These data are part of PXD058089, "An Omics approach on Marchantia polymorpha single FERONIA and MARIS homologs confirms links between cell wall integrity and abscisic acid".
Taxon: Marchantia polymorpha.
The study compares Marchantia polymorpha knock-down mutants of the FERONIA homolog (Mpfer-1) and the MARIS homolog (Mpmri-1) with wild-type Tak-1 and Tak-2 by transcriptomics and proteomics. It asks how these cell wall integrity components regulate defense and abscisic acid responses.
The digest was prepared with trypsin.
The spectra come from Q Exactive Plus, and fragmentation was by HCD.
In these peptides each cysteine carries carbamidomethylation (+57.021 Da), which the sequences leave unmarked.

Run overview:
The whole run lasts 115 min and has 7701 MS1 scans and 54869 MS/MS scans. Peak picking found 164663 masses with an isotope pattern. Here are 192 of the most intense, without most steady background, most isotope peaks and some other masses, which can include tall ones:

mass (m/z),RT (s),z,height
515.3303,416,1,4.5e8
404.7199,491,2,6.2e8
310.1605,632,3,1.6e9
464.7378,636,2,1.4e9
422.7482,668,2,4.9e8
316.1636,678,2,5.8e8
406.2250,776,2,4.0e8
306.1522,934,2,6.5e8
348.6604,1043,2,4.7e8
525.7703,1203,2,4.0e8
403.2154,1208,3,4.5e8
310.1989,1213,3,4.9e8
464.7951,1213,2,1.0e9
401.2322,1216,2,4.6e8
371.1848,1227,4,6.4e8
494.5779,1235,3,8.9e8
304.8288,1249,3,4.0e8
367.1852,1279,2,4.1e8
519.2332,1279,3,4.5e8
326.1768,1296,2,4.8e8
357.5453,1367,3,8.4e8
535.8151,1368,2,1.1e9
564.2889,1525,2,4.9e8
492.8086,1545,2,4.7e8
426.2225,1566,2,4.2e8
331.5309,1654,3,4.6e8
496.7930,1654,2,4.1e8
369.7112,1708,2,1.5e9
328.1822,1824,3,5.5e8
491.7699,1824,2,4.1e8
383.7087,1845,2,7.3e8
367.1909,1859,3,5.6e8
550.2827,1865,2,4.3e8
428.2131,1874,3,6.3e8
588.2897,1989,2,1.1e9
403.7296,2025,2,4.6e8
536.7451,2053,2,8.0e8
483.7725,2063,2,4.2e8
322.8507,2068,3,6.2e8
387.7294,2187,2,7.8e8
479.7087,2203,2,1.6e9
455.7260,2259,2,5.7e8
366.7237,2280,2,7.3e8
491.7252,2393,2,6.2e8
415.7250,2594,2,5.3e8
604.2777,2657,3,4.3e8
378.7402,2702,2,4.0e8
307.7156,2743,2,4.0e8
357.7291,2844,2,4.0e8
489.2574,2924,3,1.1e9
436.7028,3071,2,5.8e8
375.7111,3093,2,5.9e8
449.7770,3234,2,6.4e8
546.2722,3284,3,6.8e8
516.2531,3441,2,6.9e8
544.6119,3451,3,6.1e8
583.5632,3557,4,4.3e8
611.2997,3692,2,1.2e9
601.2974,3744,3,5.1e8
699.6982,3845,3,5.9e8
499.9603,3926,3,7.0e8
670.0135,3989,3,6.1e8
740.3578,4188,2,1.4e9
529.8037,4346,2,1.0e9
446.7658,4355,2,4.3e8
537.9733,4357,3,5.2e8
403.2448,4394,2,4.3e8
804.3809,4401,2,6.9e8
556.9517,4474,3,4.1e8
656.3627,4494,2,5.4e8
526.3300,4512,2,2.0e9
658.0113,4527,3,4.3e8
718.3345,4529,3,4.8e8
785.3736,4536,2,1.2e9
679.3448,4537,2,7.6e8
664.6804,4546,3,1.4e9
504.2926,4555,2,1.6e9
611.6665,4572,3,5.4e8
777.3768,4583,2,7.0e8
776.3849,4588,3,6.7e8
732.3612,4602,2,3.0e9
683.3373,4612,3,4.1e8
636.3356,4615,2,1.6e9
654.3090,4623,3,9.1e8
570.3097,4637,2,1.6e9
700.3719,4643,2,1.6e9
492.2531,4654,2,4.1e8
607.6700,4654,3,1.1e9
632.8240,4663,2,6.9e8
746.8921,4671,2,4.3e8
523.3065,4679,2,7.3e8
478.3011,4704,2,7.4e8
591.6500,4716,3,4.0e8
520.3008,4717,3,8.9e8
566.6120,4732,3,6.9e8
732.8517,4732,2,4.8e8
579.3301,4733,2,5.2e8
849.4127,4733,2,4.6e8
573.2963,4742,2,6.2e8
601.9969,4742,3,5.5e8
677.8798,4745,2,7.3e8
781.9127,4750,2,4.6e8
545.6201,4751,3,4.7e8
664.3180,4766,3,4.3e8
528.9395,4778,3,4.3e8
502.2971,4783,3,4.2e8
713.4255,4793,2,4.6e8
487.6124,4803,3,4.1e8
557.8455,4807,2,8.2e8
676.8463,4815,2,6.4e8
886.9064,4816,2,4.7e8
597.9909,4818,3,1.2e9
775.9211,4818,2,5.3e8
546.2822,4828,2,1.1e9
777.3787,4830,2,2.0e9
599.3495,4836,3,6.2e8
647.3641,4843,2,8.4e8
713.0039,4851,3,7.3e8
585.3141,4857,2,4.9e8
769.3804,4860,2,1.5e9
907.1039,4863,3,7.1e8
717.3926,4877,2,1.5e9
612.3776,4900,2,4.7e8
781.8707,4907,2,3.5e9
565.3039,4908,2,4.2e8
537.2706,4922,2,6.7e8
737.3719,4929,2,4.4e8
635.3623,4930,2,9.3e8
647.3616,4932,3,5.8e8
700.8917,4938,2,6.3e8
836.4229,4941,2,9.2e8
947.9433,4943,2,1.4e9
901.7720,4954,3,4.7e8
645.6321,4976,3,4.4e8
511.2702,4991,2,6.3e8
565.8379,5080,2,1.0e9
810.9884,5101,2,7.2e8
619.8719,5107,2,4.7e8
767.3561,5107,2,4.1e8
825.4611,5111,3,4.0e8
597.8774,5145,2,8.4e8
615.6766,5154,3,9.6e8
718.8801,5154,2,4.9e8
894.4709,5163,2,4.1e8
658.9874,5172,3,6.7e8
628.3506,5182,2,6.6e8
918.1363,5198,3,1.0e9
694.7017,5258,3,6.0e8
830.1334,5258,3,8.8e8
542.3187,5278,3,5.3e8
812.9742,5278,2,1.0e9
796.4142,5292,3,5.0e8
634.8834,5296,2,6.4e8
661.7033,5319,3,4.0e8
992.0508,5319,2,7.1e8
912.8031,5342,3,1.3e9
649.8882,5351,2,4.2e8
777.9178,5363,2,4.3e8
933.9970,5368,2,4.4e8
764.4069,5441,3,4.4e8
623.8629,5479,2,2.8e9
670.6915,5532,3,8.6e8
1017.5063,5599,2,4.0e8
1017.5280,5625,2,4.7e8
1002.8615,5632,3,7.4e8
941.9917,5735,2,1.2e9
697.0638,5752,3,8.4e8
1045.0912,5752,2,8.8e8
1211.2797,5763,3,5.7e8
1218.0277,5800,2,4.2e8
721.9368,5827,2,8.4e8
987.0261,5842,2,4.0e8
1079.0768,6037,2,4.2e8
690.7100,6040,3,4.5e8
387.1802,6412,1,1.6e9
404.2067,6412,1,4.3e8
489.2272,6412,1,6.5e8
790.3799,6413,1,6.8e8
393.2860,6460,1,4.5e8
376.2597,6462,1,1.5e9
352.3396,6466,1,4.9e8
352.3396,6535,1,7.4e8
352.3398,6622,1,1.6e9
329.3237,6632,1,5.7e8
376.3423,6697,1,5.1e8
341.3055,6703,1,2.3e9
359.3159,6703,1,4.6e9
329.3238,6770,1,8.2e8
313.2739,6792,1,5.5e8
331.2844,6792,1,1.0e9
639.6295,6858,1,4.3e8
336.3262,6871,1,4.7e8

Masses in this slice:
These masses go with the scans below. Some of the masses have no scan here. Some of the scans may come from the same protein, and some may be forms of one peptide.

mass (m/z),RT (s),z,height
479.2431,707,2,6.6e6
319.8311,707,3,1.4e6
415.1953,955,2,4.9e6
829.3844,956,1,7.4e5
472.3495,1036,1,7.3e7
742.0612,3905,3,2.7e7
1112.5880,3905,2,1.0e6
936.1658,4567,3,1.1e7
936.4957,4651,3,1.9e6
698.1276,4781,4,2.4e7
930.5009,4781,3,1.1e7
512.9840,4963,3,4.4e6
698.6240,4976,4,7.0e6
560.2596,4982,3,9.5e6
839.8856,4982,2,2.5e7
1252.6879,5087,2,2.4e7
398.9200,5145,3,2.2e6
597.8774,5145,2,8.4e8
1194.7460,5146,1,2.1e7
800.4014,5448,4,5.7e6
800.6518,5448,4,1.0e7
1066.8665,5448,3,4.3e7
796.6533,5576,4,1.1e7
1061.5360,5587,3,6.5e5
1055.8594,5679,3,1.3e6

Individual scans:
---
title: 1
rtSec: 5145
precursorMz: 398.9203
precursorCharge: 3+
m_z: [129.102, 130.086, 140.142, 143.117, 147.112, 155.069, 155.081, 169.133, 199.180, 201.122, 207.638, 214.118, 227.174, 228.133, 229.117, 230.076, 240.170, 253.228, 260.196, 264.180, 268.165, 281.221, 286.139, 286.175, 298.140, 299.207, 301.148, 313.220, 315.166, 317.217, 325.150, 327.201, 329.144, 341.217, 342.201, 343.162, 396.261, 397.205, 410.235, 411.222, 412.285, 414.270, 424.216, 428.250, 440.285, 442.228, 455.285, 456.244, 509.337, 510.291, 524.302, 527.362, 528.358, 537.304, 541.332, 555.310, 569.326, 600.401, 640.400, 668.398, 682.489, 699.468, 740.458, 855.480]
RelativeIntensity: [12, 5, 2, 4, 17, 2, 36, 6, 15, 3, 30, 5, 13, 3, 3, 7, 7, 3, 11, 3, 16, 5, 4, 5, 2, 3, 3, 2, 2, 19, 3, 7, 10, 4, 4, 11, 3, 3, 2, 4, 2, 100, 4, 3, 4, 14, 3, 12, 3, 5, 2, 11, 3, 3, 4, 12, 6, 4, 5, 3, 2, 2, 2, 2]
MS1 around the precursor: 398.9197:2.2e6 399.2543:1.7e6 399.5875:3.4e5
Fragment matches: 147.112 [y1]; 260.196 [y2]; 317.217 [y3]; 414.270 [y4]; 207.638 [y4(2+)]; 264.180 [y5(2+)]; 740.458 [y8]; 428.250 [y9(2+)]; 541.332 [y11(2+)]; 227.174 [b2]; 455.285 [b4]; 569.326 [b6]; 668.398 [b7]; 129.102 [y1-H2O]; 130.086 [y1-NH3]; 299.207 [y3-H2O]; 396.261 [y4-H2O]; 199.180 [a2]; 640.400 [a7]; 155.081 [internal-PG]; 201.122 [internal-LD-CO]; 214.118 [internal-GGV]; 229.117 [internal-LD]; 230.076 [internal-DGG]; 268.165 [internal-IPG]; 286.139 [internal-LDG]; 327.201 [internal-GGVI]; 329.144 [internal-DGGV]; 342.201 [internal-LLD]; 343.162 [internal-LDGG]
Peptide call: LLLDGGVIPGIK
Confidence: 0.99

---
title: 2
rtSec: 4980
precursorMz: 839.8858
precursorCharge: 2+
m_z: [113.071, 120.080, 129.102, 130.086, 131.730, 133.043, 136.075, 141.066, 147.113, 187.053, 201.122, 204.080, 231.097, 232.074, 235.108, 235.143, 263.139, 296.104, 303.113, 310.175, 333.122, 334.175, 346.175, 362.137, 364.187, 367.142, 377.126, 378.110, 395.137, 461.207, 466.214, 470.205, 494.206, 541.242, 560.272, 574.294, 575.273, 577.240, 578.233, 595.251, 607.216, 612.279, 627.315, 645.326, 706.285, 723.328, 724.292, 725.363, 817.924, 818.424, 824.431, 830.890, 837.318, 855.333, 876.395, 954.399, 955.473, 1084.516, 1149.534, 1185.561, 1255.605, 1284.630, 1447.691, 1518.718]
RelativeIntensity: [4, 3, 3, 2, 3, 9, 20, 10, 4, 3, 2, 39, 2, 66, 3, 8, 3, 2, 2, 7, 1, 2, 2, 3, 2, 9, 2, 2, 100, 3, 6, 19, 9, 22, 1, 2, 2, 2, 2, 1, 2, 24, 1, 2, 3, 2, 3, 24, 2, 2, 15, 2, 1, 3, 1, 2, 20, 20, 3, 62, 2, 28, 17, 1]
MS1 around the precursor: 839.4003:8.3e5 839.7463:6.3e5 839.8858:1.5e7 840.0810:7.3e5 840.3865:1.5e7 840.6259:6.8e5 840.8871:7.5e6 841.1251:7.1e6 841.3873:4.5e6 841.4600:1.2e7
Fragment matches: 147.113 [y1]; 310.175 [y2]; 470.205 [y3]; 541.242 [y4]; 612.279 [y5]; 725.363 [y6]; 824.431 [y7]; 955.473 [y8]; 1084.516 [y9]; 1185.561 [y10]; 1284.630 [y11]; 1447.691 [y12]; 1518.718 [y13]; 232.074 [b2]; 395.137 [b3]; 494.206 [b4]; 595.251 [b5]; 724.292 [b6]; 855.333 [b7]; 954.399 [b8]; 129.102 [y1-H2O]; 130.086 [y1-NH3]; 377.126 [b3-H2O]; 577.240 [b5-H2O]; 706.285 [b6-H2O]; 837.318 [b7-H2O]; 133.043 [a1]; 204.080 [a2]; 367.142 [a3]; 466.214 [a4]; 201.122 [internal-VT]; 231.097 [internal-TE]; 235.108 [internal-AY]; 235.143 [internal-YV-CO]; 263.139 [internal-YV]; 303.113 [internal-AAC]; 334.175 [internal-AYV]; 346.175 [internal-YVT-H2O]; 362.137 [internal-TEM]; 364.187 [internal-YVT]; 461.207 [internal-VTEM]; 136.075 [Y immonium]
Peptide call: CAYVTEMVLAACYK
Confidence: 0.99

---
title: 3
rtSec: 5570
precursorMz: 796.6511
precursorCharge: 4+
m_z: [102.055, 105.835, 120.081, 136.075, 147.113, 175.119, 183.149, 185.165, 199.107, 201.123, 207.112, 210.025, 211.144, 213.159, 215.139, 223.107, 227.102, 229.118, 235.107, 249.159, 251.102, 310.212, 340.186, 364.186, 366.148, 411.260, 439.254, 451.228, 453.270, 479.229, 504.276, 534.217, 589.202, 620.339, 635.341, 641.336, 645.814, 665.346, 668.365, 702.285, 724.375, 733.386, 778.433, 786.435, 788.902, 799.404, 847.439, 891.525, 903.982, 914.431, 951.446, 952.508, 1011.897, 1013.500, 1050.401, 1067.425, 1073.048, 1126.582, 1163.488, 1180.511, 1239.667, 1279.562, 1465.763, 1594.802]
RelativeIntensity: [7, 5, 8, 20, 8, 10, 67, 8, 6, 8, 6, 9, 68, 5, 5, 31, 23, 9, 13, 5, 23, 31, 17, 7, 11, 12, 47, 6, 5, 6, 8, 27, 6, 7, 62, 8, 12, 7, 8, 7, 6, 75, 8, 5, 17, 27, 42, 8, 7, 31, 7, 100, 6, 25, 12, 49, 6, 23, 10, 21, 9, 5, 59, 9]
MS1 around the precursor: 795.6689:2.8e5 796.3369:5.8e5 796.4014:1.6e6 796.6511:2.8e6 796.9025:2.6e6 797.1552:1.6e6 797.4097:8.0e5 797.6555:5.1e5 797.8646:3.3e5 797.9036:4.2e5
Fragment matches: 175.119 [y1]; 504.276 [y4]; 641.336 [y5]; 799.404 [y7]; 914.431 [y8]; 1013.500 [y9]; 1126.582 [y10]; 1239.667 [y11]; 620.339 [y11(2+)]; 1465.763 [y13]; 733.386 [y13(2+)]; 1594.802 [y14]; 847.439 [y15(2+)]; 903.982 [y16(2+)]; 952.508 [y17(2+)]; 635.341 [y17(3+)]; 668.365 [y18(3+)]; 235.107 [b2]; 366.148 [b3]; 479.229 [b4]; 1067.425 [b9]; 1180.511 [b10]; 724.375 [y6-H2O]; 788.902 [y14-H2O(2+)]; 1050.401 [b9-NH3]; 1163.488 [b10-NH3]; 207.112 [a2]; 183.149 [internal-PI-CO]; 185.165 [internal-LV-CO]; 199.107 [internal-EP-CO]; 201.123 [internal-SI]; 211.144 [internal-PI]; 213.159 [internal-LV]; 227.102 [internal-EP]; 229.118 [internal-VE]; 310.212 [internal-LVP]; 340.186 [internal-PEI]; 439.254 [internal-PIVE]; 453.270 [internal-PEIL]; 665.346 [internal-PIVEPE]; 102.055 [E immonium]; 136.075 [Y immonium]
Peptide call: YAMICQENGLVPIVEPEILVDGTHSIER picked at isotope +1
Confidence: 0.99

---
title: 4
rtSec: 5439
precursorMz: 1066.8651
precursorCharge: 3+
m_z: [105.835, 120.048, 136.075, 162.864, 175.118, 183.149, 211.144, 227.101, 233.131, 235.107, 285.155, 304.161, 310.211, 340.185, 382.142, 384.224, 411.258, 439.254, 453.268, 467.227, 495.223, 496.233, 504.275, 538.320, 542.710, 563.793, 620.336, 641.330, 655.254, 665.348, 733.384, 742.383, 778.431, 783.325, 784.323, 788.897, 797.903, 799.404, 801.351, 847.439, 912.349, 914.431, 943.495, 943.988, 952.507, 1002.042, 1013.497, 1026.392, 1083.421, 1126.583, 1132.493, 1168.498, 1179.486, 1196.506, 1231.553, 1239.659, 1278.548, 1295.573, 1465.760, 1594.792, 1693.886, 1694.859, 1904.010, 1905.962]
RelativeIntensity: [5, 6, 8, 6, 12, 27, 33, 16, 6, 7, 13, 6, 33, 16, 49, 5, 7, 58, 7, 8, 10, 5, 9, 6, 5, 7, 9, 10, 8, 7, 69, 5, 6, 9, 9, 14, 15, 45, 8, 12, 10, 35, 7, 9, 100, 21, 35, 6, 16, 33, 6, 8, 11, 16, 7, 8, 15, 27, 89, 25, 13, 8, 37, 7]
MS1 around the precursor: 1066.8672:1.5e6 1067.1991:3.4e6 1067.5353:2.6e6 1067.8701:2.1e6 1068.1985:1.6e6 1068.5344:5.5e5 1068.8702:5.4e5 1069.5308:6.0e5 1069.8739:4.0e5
Fragment matches: 175.118 [y1]; 304.161 [y2]; 504.275 [y4]; 641.330 [y5]; 742.383 [y6]; 799.404 [y7]; 914.431 [y8]; 1013.497 [y9]; 1126.583 [y10]; 563.793 [y10(2+)]; 1239.659 [y11]; 620.336 [y11(2+)]; 1465.760 [y13]; 733.384 [y13(2+)]; 1594.792 [y14]; 797.903 [y14(2+)]; 847.439 [y15(2+)]; 1904.010 [y17]; 952.507 [y17(2+)]; 1002.042 [y18(2+)]; 235.107 [b2]; 382.142 [b3]; 495.223 [b4]; 655.254 [b5]; 912.349 [b7]; 1026.392 [b8]; 1083.421 [b9]; 1196.506 [b10]; 1295.573 [b11]; 788.897 [y14-H2O(2+)]; 943.495 [y17-H2O(2+)]; 943.988 [y17-NH3(2+)]; 1179.486 [b10-NH3]; 1278.548 [b11-NH3]; 183.149 [internal-PI-CO]; 211.144 [internal-PI]; 227.101 [internal-EP]; 285.155 [internal-NGL]; 310.211 [internal-LVP]; 340.185 [internal-PEI]; 384.224 [internal-NGLV]; 439.254 [internal-PIVE]; 453.268 [internal-PEIL]; 467.227 [internal-HSIE]; 665.348 [internal-PIVEPE]; 136.075 [Y immonium]
Peptide call: YAM[Oxidation]ICQENGLVPIVEPEILVDGTHSIER
Confidence: 0.99

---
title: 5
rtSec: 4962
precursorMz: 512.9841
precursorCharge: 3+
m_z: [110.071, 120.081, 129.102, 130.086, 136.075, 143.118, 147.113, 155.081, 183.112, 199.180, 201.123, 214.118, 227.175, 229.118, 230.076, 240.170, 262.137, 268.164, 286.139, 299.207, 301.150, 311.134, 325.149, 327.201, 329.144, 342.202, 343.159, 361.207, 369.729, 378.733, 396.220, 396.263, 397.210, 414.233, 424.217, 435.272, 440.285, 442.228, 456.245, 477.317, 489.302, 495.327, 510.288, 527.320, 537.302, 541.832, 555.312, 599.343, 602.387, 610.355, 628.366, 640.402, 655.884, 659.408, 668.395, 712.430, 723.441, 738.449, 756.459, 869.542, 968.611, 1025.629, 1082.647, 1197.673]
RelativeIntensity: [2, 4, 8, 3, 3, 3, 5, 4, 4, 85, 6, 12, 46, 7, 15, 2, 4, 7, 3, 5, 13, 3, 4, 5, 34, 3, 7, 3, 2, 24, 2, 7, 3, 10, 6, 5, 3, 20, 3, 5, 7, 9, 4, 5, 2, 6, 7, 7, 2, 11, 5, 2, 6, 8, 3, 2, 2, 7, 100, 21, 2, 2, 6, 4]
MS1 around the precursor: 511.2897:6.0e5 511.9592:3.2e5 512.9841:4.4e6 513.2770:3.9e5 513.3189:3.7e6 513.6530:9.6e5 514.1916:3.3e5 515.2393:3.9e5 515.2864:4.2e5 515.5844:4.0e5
Compared with scan 1, the neutral mass is about 342.19 Da heavier. Shared peaks include that scan's b2, b7 and y1. Moved by the same mass, divided by the ion's charge: scan 1's y2 to 602.387 (y5 here), y3 to 659.408 (y6 here), y4 to 756.459 (y7 here), y4(2+) to 378.733 (y7(2+) here), y5(2+) to 435.272 (y8(2+) here).
Fragment matches: 147.113 [y1]; 262.137 [y2]; 361.207 [y3]; 489.302 [y4]; 602.387 [y5]; 659.408 [y6]; 756.459 [y7]; 378.733 [y7(2+)]; 869.542 [y8]; 435.272 [y8(2+)]; 968.611 [y9]; 1025.629 [y10]; 1082.647 [y11]; 541.832 [y11(2+)]; 1197.673 [y12]; 599.343 [y12(2+)]; 655.884 [y13(2+)]; 712.430 [y14(2+)]; 227.175 [b2]; 668.395 [b7]; 129.102 [y1-H2O]; 130.086 [y1-NH3]; 738.449 [y7-H2O]; 369.729 [y7-H2O(2+)]; 199.180 [a2]; 640.402 [a7]; 155.081 [internal-PG]; 201.123 [internal-LD-CO]; 214.118 [internal-GGV]; 229.118 [internal-LD]; 230.076 [internal-DGG]; 268.164 [internal-IPG]; 286.139 [internal-LDG]; 299.207 [internal-GIK]; 327.201 [internal-GGVI]; 329.144 [internal-DGGV]; 342.202 [internal-LLD]; 343.159 [internal-LDGG]; 495.327 [internal-PGIKV]; 610.355 [internal-PGIKVD]
Peptide call: LLLDGGVIPGIKVDK
Confidence: 0.99

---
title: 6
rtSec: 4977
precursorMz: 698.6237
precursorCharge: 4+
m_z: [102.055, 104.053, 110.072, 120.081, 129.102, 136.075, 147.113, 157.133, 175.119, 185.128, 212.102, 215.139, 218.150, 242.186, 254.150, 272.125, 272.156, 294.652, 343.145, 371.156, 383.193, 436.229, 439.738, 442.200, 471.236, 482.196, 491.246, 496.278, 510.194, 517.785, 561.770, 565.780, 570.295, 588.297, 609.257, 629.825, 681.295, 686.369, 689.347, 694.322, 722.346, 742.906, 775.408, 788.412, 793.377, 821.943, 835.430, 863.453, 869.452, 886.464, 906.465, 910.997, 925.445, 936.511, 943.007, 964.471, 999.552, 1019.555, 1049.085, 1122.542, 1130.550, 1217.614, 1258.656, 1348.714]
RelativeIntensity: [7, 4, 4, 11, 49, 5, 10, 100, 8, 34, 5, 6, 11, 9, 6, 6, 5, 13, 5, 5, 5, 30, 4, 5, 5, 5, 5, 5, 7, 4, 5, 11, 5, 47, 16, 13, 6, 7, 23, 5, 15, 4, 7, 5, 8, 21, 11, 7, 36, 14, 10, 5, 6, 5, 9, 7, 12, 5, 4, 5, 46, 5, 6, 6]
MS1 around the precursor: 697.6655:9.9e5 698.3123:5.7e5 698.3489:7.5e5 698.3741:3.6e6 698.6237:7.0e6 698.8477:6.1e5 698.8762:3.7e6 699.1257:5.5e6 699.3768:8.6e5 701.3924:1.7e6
Fragment matches: 147.113 [y1]; 218.150 [y2]; 491.246 [y5]; 588.297 [y6]; 294.652 [y6(2+)]; 689.347 [y7]; 788.412 [y8]; 1130.550 [y11]; 565.780 [y11(2+)]; 1258.656 [y12]; 629.825 [y12(2+)]; 686.369 [y13(2+)]; 742.906 [y14(2+)]; 821.943 [y16(2+)]; 886.464 [y17(2+)]; 943.007 [y18(2+)]; 999.552 [y19(2+)]; 1049.085 [y20(2+)]; 869.452 [y24(3+)]; 185.128 [b2]; 694.322 [b6]; 793.377 [b7]; 906.465 [b8]; 1019.555 [b9]; 936.511 [b17(2+)]; 129.102 [y1-H2O]; 570.295 [y6-H2O]; 157.133 [a2]; 272.156 [a3]; 212.102 [internal-PN]; 215.139 [internal-TL]; 242.186 [internal-LK]; 343.145 [internal-PNM]; 371.156 [internal-PGSE]; 471.236 [internal-KPNM]; 510.194 [internal-N[Deamidated]EQH]; 102.055 [E immonium]; 104.053 [M immonium]; 110.072 [H immonium]
Peptide call: ALN[Deamidated]EQHVLLEGTLLKPNMVTPGSEAK picked at isotope +1
Confidence: 0.70
Could also be: ALNEQ[Deamidated]HVLLEGTLLKPNMVTPGSEAK picked at isotope +1 (0.20)

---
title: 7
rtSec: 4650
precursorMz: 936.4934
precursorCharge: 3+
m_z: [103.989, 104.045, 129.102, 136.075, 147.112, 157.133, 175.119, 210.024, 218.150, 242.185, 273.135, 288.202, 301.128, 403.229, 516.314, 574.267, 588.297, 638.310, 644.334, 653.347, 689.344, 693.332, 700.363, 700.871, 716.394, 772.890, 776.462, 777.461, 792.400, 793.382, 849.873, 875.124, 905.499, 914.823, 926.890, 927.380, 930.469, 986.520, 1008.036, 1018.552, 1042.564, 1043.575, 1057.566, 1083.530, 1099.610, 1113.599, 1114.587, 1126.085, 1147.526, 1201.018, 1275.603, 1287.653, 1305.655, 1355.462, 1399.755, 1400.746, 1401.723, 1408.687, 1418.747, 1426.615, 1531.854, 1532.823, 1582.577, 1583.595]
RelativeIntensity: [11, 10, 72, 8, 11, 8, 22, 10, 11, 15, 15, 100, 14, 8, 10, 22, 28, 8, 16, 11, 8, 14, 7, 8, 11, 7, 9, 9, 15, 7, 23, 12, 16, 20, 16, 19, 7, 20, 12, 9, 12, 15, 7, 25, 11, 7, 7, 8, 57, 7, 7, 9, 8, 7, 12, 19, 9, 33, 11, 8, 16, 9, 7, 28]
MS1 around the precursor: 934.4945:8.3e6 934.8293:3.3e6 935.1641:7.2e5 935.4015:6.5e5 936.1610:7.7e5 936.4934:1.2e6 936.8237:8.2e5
Fragment matches: 147.112 [y1]; 218.150 [y2]; 588.297 [y6]; 689.344 [y7]; 1147.526 [y11]; 574.267 [y11(2+)]; 1275.603 [y12]; 638.310 [y12(2+)]; 1008.036 [y19(2+)]; 1057.566 [y20(2+)]; 1126.085 [y21(2+)]; 693.332 [b6]; 792.400 [b7]; 905.499 [b8]; 1018.552 [b9]; 1305.655 [b12]; 653.347 [b12(2+)]; 1418.747 [b13]; 1531.854 [b14]; 129.102 [y1-H2O]; 1083.530 [y11-CH4SO]; 1287.653 [b12-H2O]; 644.334 [b12-H2O(2+)]; 1400.746 [b13-H2O]; 1401.723 [b13-NH3]; 700.871 [b13-H2O(2+)]; 157.133 [a2]; 914.823 [p-CH4SO(3+)]; 930.469 [p-NH3(3+)]
Peptide call: ALNEQHVLLEGTLLKPN[Deamidated]M[Oxidation]VTPGSEAK picked at isotope +1
Confidence: 0.90

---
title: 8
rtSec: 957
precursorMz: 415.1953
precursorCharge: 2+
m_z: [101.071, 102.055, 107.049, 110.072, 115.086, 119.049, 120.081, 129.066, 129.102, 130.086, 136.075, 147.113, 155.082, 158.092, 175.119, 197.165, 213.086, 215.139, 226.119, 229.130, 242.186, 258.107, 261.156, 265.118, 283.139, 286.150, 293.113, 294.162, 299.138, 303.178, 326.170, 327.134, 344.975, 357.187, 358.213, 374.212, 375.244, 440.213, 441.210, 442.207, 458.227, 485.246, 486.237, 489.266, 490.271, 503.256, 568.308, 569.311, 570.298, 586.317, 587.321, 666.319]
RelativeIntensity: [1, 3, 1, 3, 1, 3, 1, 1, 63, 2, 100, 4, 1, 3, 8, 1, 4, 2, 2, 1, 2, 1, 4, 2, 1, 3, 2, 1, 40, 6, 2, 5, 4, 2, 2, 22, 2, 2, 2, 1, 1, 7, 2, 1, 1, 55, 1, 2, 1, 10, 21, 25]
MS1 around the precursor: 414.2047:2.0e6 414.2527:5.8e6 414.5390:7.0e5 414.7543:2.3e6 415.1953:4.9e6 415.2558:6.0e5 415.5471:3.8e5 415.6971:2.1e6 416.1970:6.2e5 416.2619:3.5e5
Fragment matches: 175.119 [y1]; 303.178 [y3]; 374.212 [y4]; 503.256 [y5]; 666.319 [y6]; 327.134 [b2]; 158.092 [y1-NH3]; 229.130 [y2-NH3]; 286.150 [y3-NH3]; 357.187 [y4-NH3]; 485.246 [y5-H2O]; 299.138 [a2]; 101.071 [internal-AG-CO]; 129.066 [internal-AG]; 258.107 [internal-EAG]; 265.118 [internal-YE-CO]; 293.113 [internal-YE]; 102.055 [E immonium]; 136.075 [Y immonium]
Peptide call: YYEAGAR
Confidence: 0.99

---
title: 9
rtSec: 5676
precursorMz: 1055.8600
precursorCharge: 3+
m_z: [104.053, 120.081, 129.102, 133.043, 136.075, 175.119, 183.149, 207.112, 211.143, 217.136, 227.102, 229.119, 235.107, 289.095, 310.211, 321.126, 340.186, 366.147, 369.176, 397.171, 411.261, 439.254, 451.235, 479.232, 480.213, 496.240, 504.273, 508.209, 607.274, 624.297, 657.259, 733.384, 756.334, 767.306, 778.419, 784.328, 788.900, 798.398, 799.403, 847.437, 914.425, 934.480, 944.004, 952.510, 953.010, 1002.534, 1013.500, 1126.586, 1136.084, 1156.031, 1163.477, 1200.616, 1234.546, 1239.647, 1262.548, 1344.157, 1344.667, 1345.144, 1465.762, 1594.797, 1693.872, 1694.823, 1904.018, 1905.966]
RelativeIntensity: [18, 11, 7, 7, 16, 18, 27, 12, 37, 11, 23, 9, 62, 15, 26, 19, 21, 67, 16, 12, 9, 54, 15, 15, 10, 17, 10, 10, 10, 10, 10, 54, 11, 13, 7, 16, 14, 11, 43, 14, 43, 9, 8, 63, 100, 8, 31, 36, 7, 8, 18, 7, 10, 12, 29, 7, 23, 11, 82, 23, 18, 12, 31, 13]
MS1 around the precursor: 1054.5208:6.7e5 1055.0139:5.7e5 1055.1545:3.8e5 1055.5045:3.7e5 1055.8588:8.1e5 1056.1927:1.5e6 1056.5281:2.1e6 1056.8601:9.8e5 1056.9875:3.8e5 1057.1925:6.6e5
Against scan 4, the neutral mass is about 33.02 Da lighter. Shared peaks include scan 4's y10, y11, y13, y13(2+), y14, y15(2+), y17 and y17(2+). Shifted by that mass: that scan's b10 to 1163.477, b11 to 1262.548.
Fragment matches: 175.119 [y1]; 504.273 [y4]; 799.403 [y7]; 914.425 [y8]; 1013.500 [y9]; 1126.586 [y10]; 1239.647 [y11]; 1465.762 [y13]; 733.384 [y13(2+)]; 1594.797 [y14]; 1693.872 [y15]; 847.437 [y15(2+)]; 1904.018 [y17]; 952.510 [y17(2+)]; 1344.157 [y24(2+)]; 235.107 [b2]; 366.147 [b3]; 479.232 [b4]; 767.306 [b6]; 1163.477 [b10]; 1262.548 [b11]; 788.900 [y14-H2O(2+)]; 944.004 [y17-NH3(2+)]; 207.112 [a2]; 451.235 [a4]; 183.149 [internal-PI-CO]; 211.143 [internal-PI]; 227.102 [internal-EP]; 229.119 [internal-VE]; 289.095 [internal-CQ]; 310.211 [internal-LVP]; 340.186 [internal-PEI]; 397.171 [internal-EN[Ammonia-loss]GL]; 439.254 [internal-PIVE]; 104.053 [M immonium]; 133.043 [C(cam) immonium]; 136.075 [Y immonium]; 953.010 [y17(2+) isotope]
Peptide call: YAMICQEN[Ammonia-loss]GLVPIVEPEILVDGTHSIER
Confidence: 0.60
Could also be: YAMICQ[Ammonia-loss]ENGLVPIVEPEILVDGTHSIER (0.10)
Same sequence; the site is what is uncertain.

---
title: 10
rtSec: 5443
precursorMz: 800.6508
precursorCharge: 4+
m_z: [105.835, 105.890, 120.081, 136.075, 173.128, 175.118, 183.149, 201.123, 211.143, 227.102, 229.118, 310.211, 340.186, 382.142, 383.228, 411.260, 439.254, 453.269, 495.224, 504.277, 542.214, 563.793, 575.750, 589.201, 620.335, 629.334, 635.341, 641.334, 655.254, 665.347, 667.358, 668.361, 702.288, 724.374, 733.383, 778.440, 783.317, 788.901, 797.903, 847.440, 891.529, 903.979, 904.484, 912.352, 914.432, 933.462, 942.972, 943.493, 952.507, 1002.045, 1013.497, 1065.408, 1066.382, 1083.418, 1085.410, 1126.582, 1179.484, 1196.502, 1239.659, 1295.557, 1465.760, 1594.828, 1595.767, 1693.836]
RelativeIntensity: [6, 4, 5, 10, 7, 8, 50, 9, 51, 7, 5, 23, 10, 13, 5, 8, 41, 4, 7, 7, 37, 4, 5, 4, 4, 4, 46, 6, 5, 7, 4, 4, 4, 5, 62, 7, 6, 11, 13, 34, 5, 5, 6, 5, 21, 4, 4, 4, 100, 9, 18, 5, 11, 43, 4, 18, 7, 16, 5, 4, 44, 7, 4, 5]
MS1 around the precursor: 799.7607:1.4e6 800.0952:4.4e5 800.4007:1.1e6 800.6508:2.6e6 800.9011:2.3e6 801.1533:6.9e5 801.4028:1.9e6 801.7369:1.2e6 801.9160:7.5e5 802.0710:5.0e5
Fragment matches: 175.118 [y1]; 504.277 [y4]; 641.334 [y5]; 914.432 [y8]; 1013.497 [y9]; 1126.582 [y10]; 563.793 [y10(2+)]; 1239.659 [y11]; 620.335 [y11(2+)]; 1465.760 [y13]; 733.383 [y13(2+)]; 797.903 [y14(2+)]; 847.440 [y15(2+)]; 903.979 [y16(2+)]; 952.507 [y17(2+)]; 635.341 [y17(3+)]; 1002.045 [y18(2+)]; 668.361 [y18(3+)]; 382.142 [b3]; 495.224 [b4]; 655.254 [b5]; 783.317 [b6]; 912.352 [b7]; 1083.418 [b9]; 1196.502 [b10]; 724.374 [y6-H2O]; 788.901 [y14-H2O(2+)]; 943.493 [y17-H2O(2+)]; 1065.408 [b9-H2O]; 1066.382 [b9-NH3]; 1179.484 [b10-NH3]; 173.128 [internal-SI-CO]; 183.149 [internal-PI-CO]; 201.123 [internal-SI]; 211.143 [internal-PI]; 227.102 [internal-EP]; 229.118 [internal-VE]; 310.211 [internal-LVP]; 340.186 [internal-PEI]; 439.254 [internal-PIVE]; 453.269 [internal-PEIL]; 665.347 [internal-PIVEPE]; 136.075 [Y immonium]; 904.484 [y16(2+) isotope]
Peptide call: YAM[Oxidation]ICQENGLVPIVEPEILVDGTHSIER picked at isotope +1
Confidence: 0.99

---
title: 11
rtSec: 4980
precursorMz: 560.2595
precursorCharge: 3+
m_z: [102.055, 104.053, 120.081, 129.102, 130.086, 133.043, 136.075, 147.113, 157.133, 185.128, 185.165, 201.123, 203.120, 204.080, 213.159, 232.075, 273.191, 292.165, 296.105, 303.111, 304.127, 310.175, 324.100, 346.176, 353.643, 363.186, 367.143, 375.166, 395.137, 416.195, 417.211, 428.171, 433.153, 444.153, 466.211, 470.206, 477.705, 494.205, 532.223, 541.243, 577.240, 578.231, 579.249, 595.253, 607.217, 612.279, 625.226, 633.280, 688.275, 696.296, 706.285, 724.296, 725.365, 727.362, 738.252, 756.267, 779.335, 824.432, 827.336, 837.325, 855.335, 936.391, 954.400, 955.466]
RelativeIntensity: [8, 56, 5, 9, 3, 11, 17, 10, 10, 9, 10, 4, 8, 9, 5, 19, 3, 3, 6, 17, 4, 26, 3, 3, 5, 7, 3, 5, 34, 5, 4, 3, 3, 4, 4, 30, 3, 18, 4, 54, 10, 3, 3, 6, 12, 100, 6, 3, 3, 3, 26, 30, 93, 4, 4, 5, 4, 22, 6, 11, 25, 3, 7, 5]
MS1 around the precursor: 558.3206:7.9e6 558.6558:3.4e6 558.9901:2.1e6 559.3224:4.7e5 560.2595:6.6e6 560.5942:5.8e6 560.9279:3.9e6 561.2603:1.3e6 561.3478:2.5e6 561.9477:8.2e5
Same neutral mass as scan 2, at another charge and at about the same time. The peaks in common include scan 2's y1, y2, y3, y4, y5, y6, y7 and y8.
Fragment matches: 147.113 [y1]; 310.175 [y2]; 470.206 [y3]; 541.243 [y4]; 612.279 [y5]; 725.365 [y6]; 363.186 [y6(2+)]; 824.432 [y7]; 955.466 [y8]; 232.075 [b2]; 395.137 [b3]; 494.205 [b4]; 595.253 [b5]; 724.296 [b6]; 855.335 [b7]; 954.400 [b8]; 129.102 [y1-H2O]; 130.086 [y1-NH3]; 292.165 [y2-H2O]; 577.240 [b5-H2O]; 706.285 [b6-H2O]; 837.325 [b7-H2O]; 936.391 [b8-H2O]; 133.043 [a1]; 204.080 [a2]; 367.143 [a3]; 466.211 [a4]; 696.296 [a6]; 827.336 [a7]; 157.133 [internal-LA-CO]; 185.128 [internal-LA]; 185.165 [internal-VL-CO]; 201.123 [internal-VT]; 213.159 [internal-VL]; 296.105 [internal-CY-CO]; 303.111 [internal-AAC]; 324.100 [internal-CY]; 416.195 [internal-LAAC]; 102.055 [E immonium]; 104.053 [M immonium]; 136.075 [Y immonium]
Peptide call: CAYVTEMVLAACYK
Confidence: 0.99

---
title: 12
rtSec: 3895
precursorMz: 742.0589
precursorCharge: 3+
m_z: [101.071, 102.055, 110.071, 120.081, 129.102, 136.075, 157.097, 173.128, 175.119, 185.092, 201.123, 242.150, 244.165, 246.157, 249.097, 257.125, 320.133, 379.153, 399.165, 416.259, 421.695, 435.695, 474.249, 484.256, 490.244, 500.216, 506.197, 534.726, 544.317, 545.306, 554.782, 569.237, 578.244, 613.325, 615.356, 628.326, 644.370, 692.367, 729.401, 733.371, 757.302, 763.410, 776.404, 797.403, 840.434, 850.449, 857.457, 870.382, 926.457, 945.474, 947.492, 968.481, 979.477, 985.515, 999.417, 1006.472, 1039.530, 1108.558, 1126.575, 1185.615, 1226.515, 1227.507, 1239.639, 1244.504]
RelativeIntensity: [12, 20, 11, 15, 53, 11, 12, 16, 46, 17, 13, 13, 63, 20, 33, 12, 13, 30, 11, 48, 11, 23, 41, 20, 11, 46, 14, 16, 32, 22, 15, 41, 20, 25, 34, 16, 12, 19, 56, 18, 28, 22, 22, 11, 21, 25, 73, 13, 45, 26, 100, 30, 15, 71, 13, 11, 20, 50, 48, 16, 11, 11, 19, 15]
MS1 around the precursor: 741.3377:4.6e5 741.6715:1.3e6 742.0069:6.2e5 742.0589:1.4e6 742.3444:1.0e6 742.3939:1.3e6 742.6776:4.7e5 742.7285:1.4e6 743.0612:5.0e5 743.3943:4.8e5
Fragment matches: 175.119 [y1]; 246.157 [y2]; 416.259 [y4]; 544.317 [y5]; 615.356 [y6]; 729.401 [y7]; 857.457 [y8]; 985.515 [y9]; 1185.615 [y11]; 613.325 [b6]; 797.403 [b8]; 926.457 [b9]; 1039.530 [b10]; 1126.575 [b11]; 1239.639 [b12]; 840.434 [y8-NH3]; 968.481 [y9-NH3]; 692.367 [b7-H2O]; 1108.558 [b11-H2O]; 554.782 [b11-H2O(2+)]; 157.097 [internal-PS-CO]; 173.128 [internal-LS-CO]; 185.092 [internal-PS]; 201.123 [internal-LS]; 242.150 [internal-IQ]; 257.125 [internal-QQ]; 101.071 [Q immonium]; 102.055 [E immonium]
Peptide call: KIGANEPSELSIQQNAQGLAR
Confidence: 0.99

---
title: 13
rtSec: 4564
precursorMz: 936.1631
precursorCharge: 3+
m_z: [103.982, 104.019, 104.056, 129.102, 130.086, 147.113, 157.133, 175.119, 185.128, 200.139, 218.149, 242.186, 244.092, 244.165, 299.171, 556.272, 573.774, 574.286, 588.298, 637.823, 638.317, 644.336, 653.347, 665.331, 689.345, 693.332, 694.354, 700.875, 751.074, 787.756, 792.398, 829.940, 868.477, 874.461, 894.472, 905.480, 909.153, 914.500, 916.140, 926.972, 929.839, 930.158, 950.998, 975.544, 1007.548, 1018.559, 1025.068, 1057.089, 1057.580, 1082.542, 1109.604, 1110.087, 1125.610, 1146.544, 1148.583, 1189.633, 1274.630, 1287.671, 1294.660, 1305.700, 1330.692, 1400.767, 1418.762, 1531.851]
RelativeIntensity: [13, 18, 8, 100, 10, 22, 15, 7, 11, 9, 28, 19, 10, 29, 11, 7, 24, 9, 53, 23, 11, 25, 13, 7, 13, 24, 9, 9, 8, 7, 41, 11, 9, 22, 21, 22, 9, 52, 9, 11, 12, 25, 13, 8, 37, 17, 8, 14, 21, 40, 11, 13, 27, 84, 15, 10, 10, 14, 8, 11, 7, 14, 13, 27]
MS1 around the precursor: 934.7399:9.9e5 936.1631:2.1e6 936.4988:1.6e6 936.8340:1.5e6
Fragment matches: 147.113 [y1]; 218.149 [y2]; 588.298 [y6]; 689.345 [y7]; 1146.544 [y11]; 573.774 [y11(2+)]; 1274.630 [y12]; 637.823 [y12(2+)]; 829.940 [y16(2+)]; 894.472 [y17(2+)]; 950.998 [y18(2+)]; 1007.548 [y19(2+)]; 1057.089 [y20(2+)]; 1125.610 [y21(2+)]; 1189.633 [y22(2+)]; 874.461 [y24(3+)]; 185.128 [b2]; 299.171 [b3]; 556.272 [b5]; 693.332 [b6]; 792.398 [b7]; 905.480 [b8]; 1018.559 [b9]; 653.347 [b12(2+)]; 1418.762 [b13]; 1531.851 [b14]; 1109.604 [b20(2+)]; 1294.660 [b24(2+)]; 129.102 [y1-H2O]; 130.086 [y1-NH3]; 200.139 [y2-H2O]; 1082.542 [y11-CH4SO]; 975.544 [y19-CH4SO(2+)]; 1287.671 [b12-H2O]; 644.336 [b12-H2O(2+)]; 1400.767 [b13-H2O]; 700.875 [b13-H2O(2+)]; 157.133 [a2]; 665.331 [a6]; 914.500 [p-CH4SO(3+)]; 929.839 [p-H2O(3+)]; 930.158 [p-NH3(3+)]; 242.186 [internal-LK]; 244.092 [internal-NE]
Peptide call: ALNEQHVLLEGTLLKPNM[Oxidation]VTPGSEAK picked at isotope +1
Confidence: 0.98

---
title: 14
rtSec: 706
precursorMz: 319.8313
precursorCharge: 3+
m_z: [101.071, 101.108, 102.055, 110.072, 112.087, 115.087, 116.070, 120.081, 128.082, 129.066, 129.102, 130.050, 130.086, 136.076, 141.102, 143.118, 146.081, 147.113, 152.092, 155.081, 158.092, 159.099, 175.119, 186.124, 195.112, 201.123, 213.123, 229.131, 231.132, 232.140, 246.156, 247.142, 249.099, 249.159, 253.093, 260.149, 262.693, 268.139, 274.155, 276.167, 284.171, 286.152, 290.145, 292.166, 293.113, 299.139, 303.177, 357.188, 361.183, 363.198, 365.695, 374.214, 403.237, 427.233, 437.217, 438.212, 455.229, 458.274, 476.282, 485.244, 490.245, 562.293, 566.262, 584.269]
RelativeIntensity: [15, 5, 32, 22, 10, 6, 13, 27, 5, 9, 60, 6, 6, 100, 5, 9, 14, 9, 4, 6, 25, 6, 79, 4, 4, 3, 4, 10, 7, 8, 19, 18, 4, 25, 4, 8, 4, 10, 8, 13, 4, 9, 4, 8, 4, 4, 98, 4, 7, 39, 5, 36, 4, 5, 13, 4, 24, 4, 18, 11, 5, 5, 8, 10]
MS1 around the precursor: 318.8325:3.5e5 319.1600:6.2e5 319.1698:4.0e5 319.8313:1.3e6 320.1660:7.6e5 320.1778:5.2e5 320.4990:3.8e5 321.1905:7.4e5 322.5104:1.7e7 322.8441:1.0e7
Compared with scan 8, this peptide measures about 128.10 Da heavier. The peaks in common include scan 8's y1, y3 and y4. Shifted by that mass: that scan's b2 to 455.229 (b3 here).
Fragment matches: 175.119 [y1]; 246.156 [y2]; 303.177 [y3]; 152.092 [y3(2+)]; 374.214 [y4]; 292.166 [b2]; 455.229 [b3]; 584.269 [b4]; 158.092 [y1-NH3]; 229.131 [y2-NH3]; 286.152 [y3-NH3]; 357.188 [y4-NH3]; 485.244 [y5-H2O]; 274.155 [b2-H2O]; 437.217 [b3-H2O]; 566.262 [b4-H2O]; 101.108 [a1]; 427.233 [a3]; 101.071 [internal-AG-CO]; 129.066 [internal-AG]; 293.113 [internal-YE]; 102.055 [E immonium]; 112.087 [R-NH3 immonium]; 136.076 [Y immonium]
Peptide call: KYYEAGAR
Confidence: 0.99

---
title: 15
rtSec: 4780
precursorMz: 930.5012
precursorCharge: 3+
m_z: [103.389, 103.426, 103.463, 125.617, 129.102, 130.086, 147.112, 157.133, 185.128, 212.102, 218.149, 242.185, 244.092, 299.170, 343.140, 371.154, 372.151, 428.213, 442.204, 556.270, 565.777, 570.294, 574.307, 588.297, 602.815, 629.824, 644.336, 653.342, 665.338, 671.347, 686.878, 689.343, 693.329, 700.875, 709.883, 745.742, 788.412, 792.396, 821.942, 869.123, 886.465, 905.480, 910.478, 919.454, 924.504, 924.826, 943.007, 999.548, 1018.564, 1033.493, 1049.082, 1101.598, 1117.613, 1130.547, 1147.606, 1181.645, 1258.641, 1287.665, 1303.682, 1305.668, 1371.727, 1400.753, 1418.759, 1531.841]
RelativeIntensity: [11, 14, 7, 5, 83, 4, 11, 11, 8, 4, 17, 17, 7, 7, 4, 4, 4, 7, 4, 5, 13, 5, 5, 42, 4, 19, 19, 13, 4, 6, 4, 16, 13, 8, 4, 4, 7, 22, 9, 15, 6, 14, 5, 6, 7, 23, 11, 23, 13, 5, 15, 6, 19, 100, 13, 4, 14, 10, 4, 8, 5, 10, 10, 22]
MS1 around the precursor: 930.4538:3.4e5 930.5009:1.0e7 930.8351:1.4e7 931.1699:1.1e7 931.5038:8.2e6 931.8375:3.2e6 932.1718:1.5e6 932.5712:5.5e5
Fragment matches: 147.112 [y1]; 218.149 [y2]; 588.297 [y6]; 689.343 [y7]; 788.412 [y8]; 919.454 [y9]; 1033.493 [y10]; 1130.547 [y11]; 565.777 [y11(2+)]; 1258.641 [y12]; 629.824 [y12(2+)]; 1371.727 [y13]; 821.942 [y16(2+)]; 886.465 [y17(2+)]; 943.007 [y18(2+)]; 999.548 [y19(2+)]; 1049.082 [y20(2+)]; 1117.613 [y21(2+)]; 1181.645 [y22(2+)]; 869.123 [y24(3+)]; 185.128 [b2]; 299.170 [b3]; 428.213 [b4]; 556.270 [b5]; 693.329 [b6]; 792.396 [b7]; 905.480 [b8]; 1018.564 [b9]; 1147.606 [b10]; 574.307 [b10(2+)]; 602.815 [b11(2+)]; 1305.668 [b12]; 653.342 [b12(2+)]; 1418.759 [b13]; 709.883 [b13(2+)]; 1531.841 [b14]; 1101.598 [b20(2+)]; 129.102 [y1-H2O]; 130.086 [y1-NH3]; 1287.665 [b12-H2O]; 644.336 [b12-H2O(2+)]; 1400.753 [b13-H2O]; 700.875 [b13-H2O(2+)]; 157.133 [a2]; 665.338 [a6]; 924.826 [p-NH3(3+)]; 212.102 [internal-PN]; 242.185 [internal-LK]; 244.092 [internal-NE]; 343.140 [internal-PNM]; 371.154 [internal-PGSE]; 372.151 [internal-NEQ]
Peptide call: ALNEQHVLLEGTLLKPNMVTPGSEAK
Confidence: 0.99

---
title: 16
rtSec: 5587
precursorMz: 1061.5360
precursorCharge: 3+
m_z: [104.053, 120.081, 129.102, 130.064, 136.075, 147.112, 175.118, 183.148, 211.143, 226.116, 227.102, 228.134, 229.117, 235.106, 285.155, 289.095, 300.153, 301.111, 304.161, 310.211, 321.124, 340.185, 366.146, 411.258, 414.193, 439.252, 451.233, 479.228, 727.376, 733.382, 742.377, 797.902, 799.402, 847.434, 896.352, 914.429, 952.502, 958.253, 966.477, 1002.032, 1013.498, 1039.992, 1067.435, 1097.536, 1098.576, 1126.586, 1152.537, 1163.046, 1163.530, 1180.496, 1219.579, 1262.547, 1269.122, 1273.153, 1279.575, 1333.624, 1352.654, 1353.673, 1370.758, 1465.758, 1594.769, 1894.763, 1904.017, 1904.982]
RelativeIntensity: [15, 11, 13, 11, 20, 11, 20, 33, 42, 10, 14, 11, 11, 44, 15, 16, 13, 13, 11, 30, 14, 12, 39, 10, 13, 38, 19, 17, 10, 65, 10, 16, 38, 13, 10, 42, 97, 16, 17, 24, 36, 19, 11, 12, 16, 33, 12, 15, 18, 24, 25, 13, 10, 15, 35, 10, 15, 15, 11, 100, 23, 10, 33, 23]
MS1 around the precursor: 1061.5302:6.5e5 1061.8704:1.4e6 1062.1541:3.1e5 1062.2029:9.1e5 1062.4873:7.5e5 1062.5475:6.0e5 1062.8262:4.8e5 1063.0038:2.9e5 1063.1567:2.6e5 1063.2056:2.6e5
Relative to scan 4, the neutral mass is about 15.99 Da lighter. Shared peaks include scan 4's y10, y13, y13(2+), y14(2+), y15(2+), y17, y17(2+) and y18(2+). Shifted by that mass: scan 4's b3 to 366.146, b4 to 479.228, b7 to 896.352, b9 to 1067.435, b10 to 1180.496.
Fragment matches: 175.118 [y1]; 304.161 [y2]; 742.377 [y6]; 799.402 [y7]; 914.429 [y8]; 1013.498 [y9]; 1126.586 [y10]; 1465.758 [y13]; 733.382 [y13(2+)]; 797.902 [y14(2+)]; 847.434 [y15(2+)]; 1904.017 [y17]; 952.502 [y17(2+)]; 1002.032 [y18(2+)]; 1352.654 [y24(2+)]; 235.106 [b2]; 366.146 [b3]; 479.228 [b4]; 896.352 [b7]; 1067.435 [b9]; 1180.496 [b10]; 1279.575 [b11]; 1262.547 [b11-NH3]; 451.233 [a4]; 183.148 [internal-PI-CO]; 211.143 [internal-PI]; 227.102 [internal-EP]; 229.117 [internal-VE]; 285.155 [internal-NGL]; 289.095 [internal-CQ]; 301.111 [internal-ENG]; 310.211 [internal-LVP]; 340.185 [internal-PEI]; 414.193 [internal-ENGL]; 439.252 [internal-PIVE]; 104.053 [M immonium]; 136.075 [Y immonium]
Peptide call: YAMICQENGLVPIVEPEILVDGTHSIER
Confidence: 0.99

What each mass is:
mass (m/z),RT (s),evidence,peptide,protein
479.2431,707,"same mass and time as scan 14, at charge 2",KYYEAGAR,Fructose-bisphosphate aldolase (A0A2R6X7T8)
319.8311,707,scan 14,KYYEAGAR,Fructose-bisphosphate aldolase (A0A2R6X7T8)
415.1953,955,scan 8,YYEAGAR,Fructose-bisphosphate aldolase (A0A2R6X7T8)
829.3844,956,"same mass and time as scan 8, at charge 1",YYEAGAR,Fructose-bisphosphate aldolase (A0A2R6X7T8)
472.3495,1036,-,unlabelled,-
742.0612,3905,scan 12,KIGANEPSELSIQQNAQGLAR,Fructose-bisphosphate aldolase (A0A2R6X7T8)
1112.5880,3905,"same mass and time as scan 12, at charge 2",KIGANEPSELSIQQNAQGLAR,Fructose-bisphosphate aldolase (A0A2R6X7T8)
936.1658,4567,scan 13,ALNEQHVLLEGTLLKPNM[Oxidation]VTPGSEAK picked at isotope +1,Fructose-bisphosphate aldolase (A0A2R6X7T8)
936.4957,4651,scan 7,ALNEQHVLLEGTLLKPN[Deamidated]M[Oxidation]VTPGSEAK picked at isotope +1,Fructose-bisphosphate aldolase (A0A2R6X7T8)
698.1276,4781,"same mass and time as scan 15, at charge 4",ALNEQHVLLEGTLLKPNMVTPGSEAK,Fructose-bisphosphate aldolase (A0A2R6X7T8)
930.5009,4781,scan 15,ALNEQHVLLEGTLLKPNMVTPGSEAK,Fructose-bisphosphate aldolase (A0A2R6X7T8)
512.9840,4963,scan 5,LLLDGGVIPGIKVDK,Fructose-bisphosphate aldolase (A0A2R6X7T8)
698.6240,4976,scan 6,ALN[Deamidated]EQHVLLEGTLLKPNMVTPGSEAK picked at isotope +1 (uncertain),Fructose-bisphosphate aldolase (A0A2R6X7T8)
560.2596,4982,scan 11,CAYVTEMVLAACYK,Fructose-bisphosphate aldolase (A0A2R6X7T8)
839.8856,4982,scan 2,CAYVTEMVLAACYK,Fructose-bisphosphate aldolase (A0A2R6X7T8)
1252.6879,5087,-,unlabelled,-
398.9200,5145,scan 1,LLLDGGVIPGIK,Fructose-bisphosphate aldolase (A0A2R6X7T8)
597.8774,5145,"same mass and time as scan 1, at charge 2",LLLDGGVIPGIK,Fructose-bisphosphate aldolase (A0A2R6X7T8)
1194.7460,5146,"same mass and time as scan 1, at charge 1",LLLDGGVIPGIK,Fructose-bisphosphate aldolase (A0A2R6X7T8)
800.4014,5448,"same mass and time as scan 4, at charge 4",YAM[Oxidation]ICQENGLVPIVEPEILVDGTHSIER,Fructose-bisphosphate aldolase (A0A2R6X7T8)
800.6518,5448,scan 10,YAM[Oxidation]ICQENGLVPIVEPEILVDGTHSIER picked at isotope +1,Fructose-bisphosphate aldolase (A0A2R6X7T8)
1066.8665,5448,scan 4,YAM[Oxidation]ICQENGLVPIVEPEILVDGTHSIER,Fructose-bisphosphate aldolase (A0A2R6X7T8)
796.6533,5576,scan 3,YAMICQENGLVPIVEPEILVDGTHSIER picked at isotope +1,Fructose-bisphosphate aldolase (A0A2R6X7T8)
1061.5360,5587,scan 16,YAMICQENGLVPIVEPEILVDGTHSIER,Fructose-bisphosphate aldolase (A0A2R6X7T8)
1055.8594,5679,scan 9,YAMICQEN[Ammonia-loss]GLVPIVEPEILVDGTHSIER (uncertain),"Fructose-bisphosphate aldolase (A0A2R6X7T8), if the peptide is right"

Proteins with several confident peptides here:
- Scans 1, 2, 3, 4, 5, 6, 7, 8, 10, 11, 12, 13, 14, 15 and 16: 8 peptides of Fructose-bisphosphate aldolase (MARPO_0031s0128, A0A2R6X7T8). These scans cover residues 92-106, 132-139 and 148-236 of its 357 residues. Scan 9 may belong here too.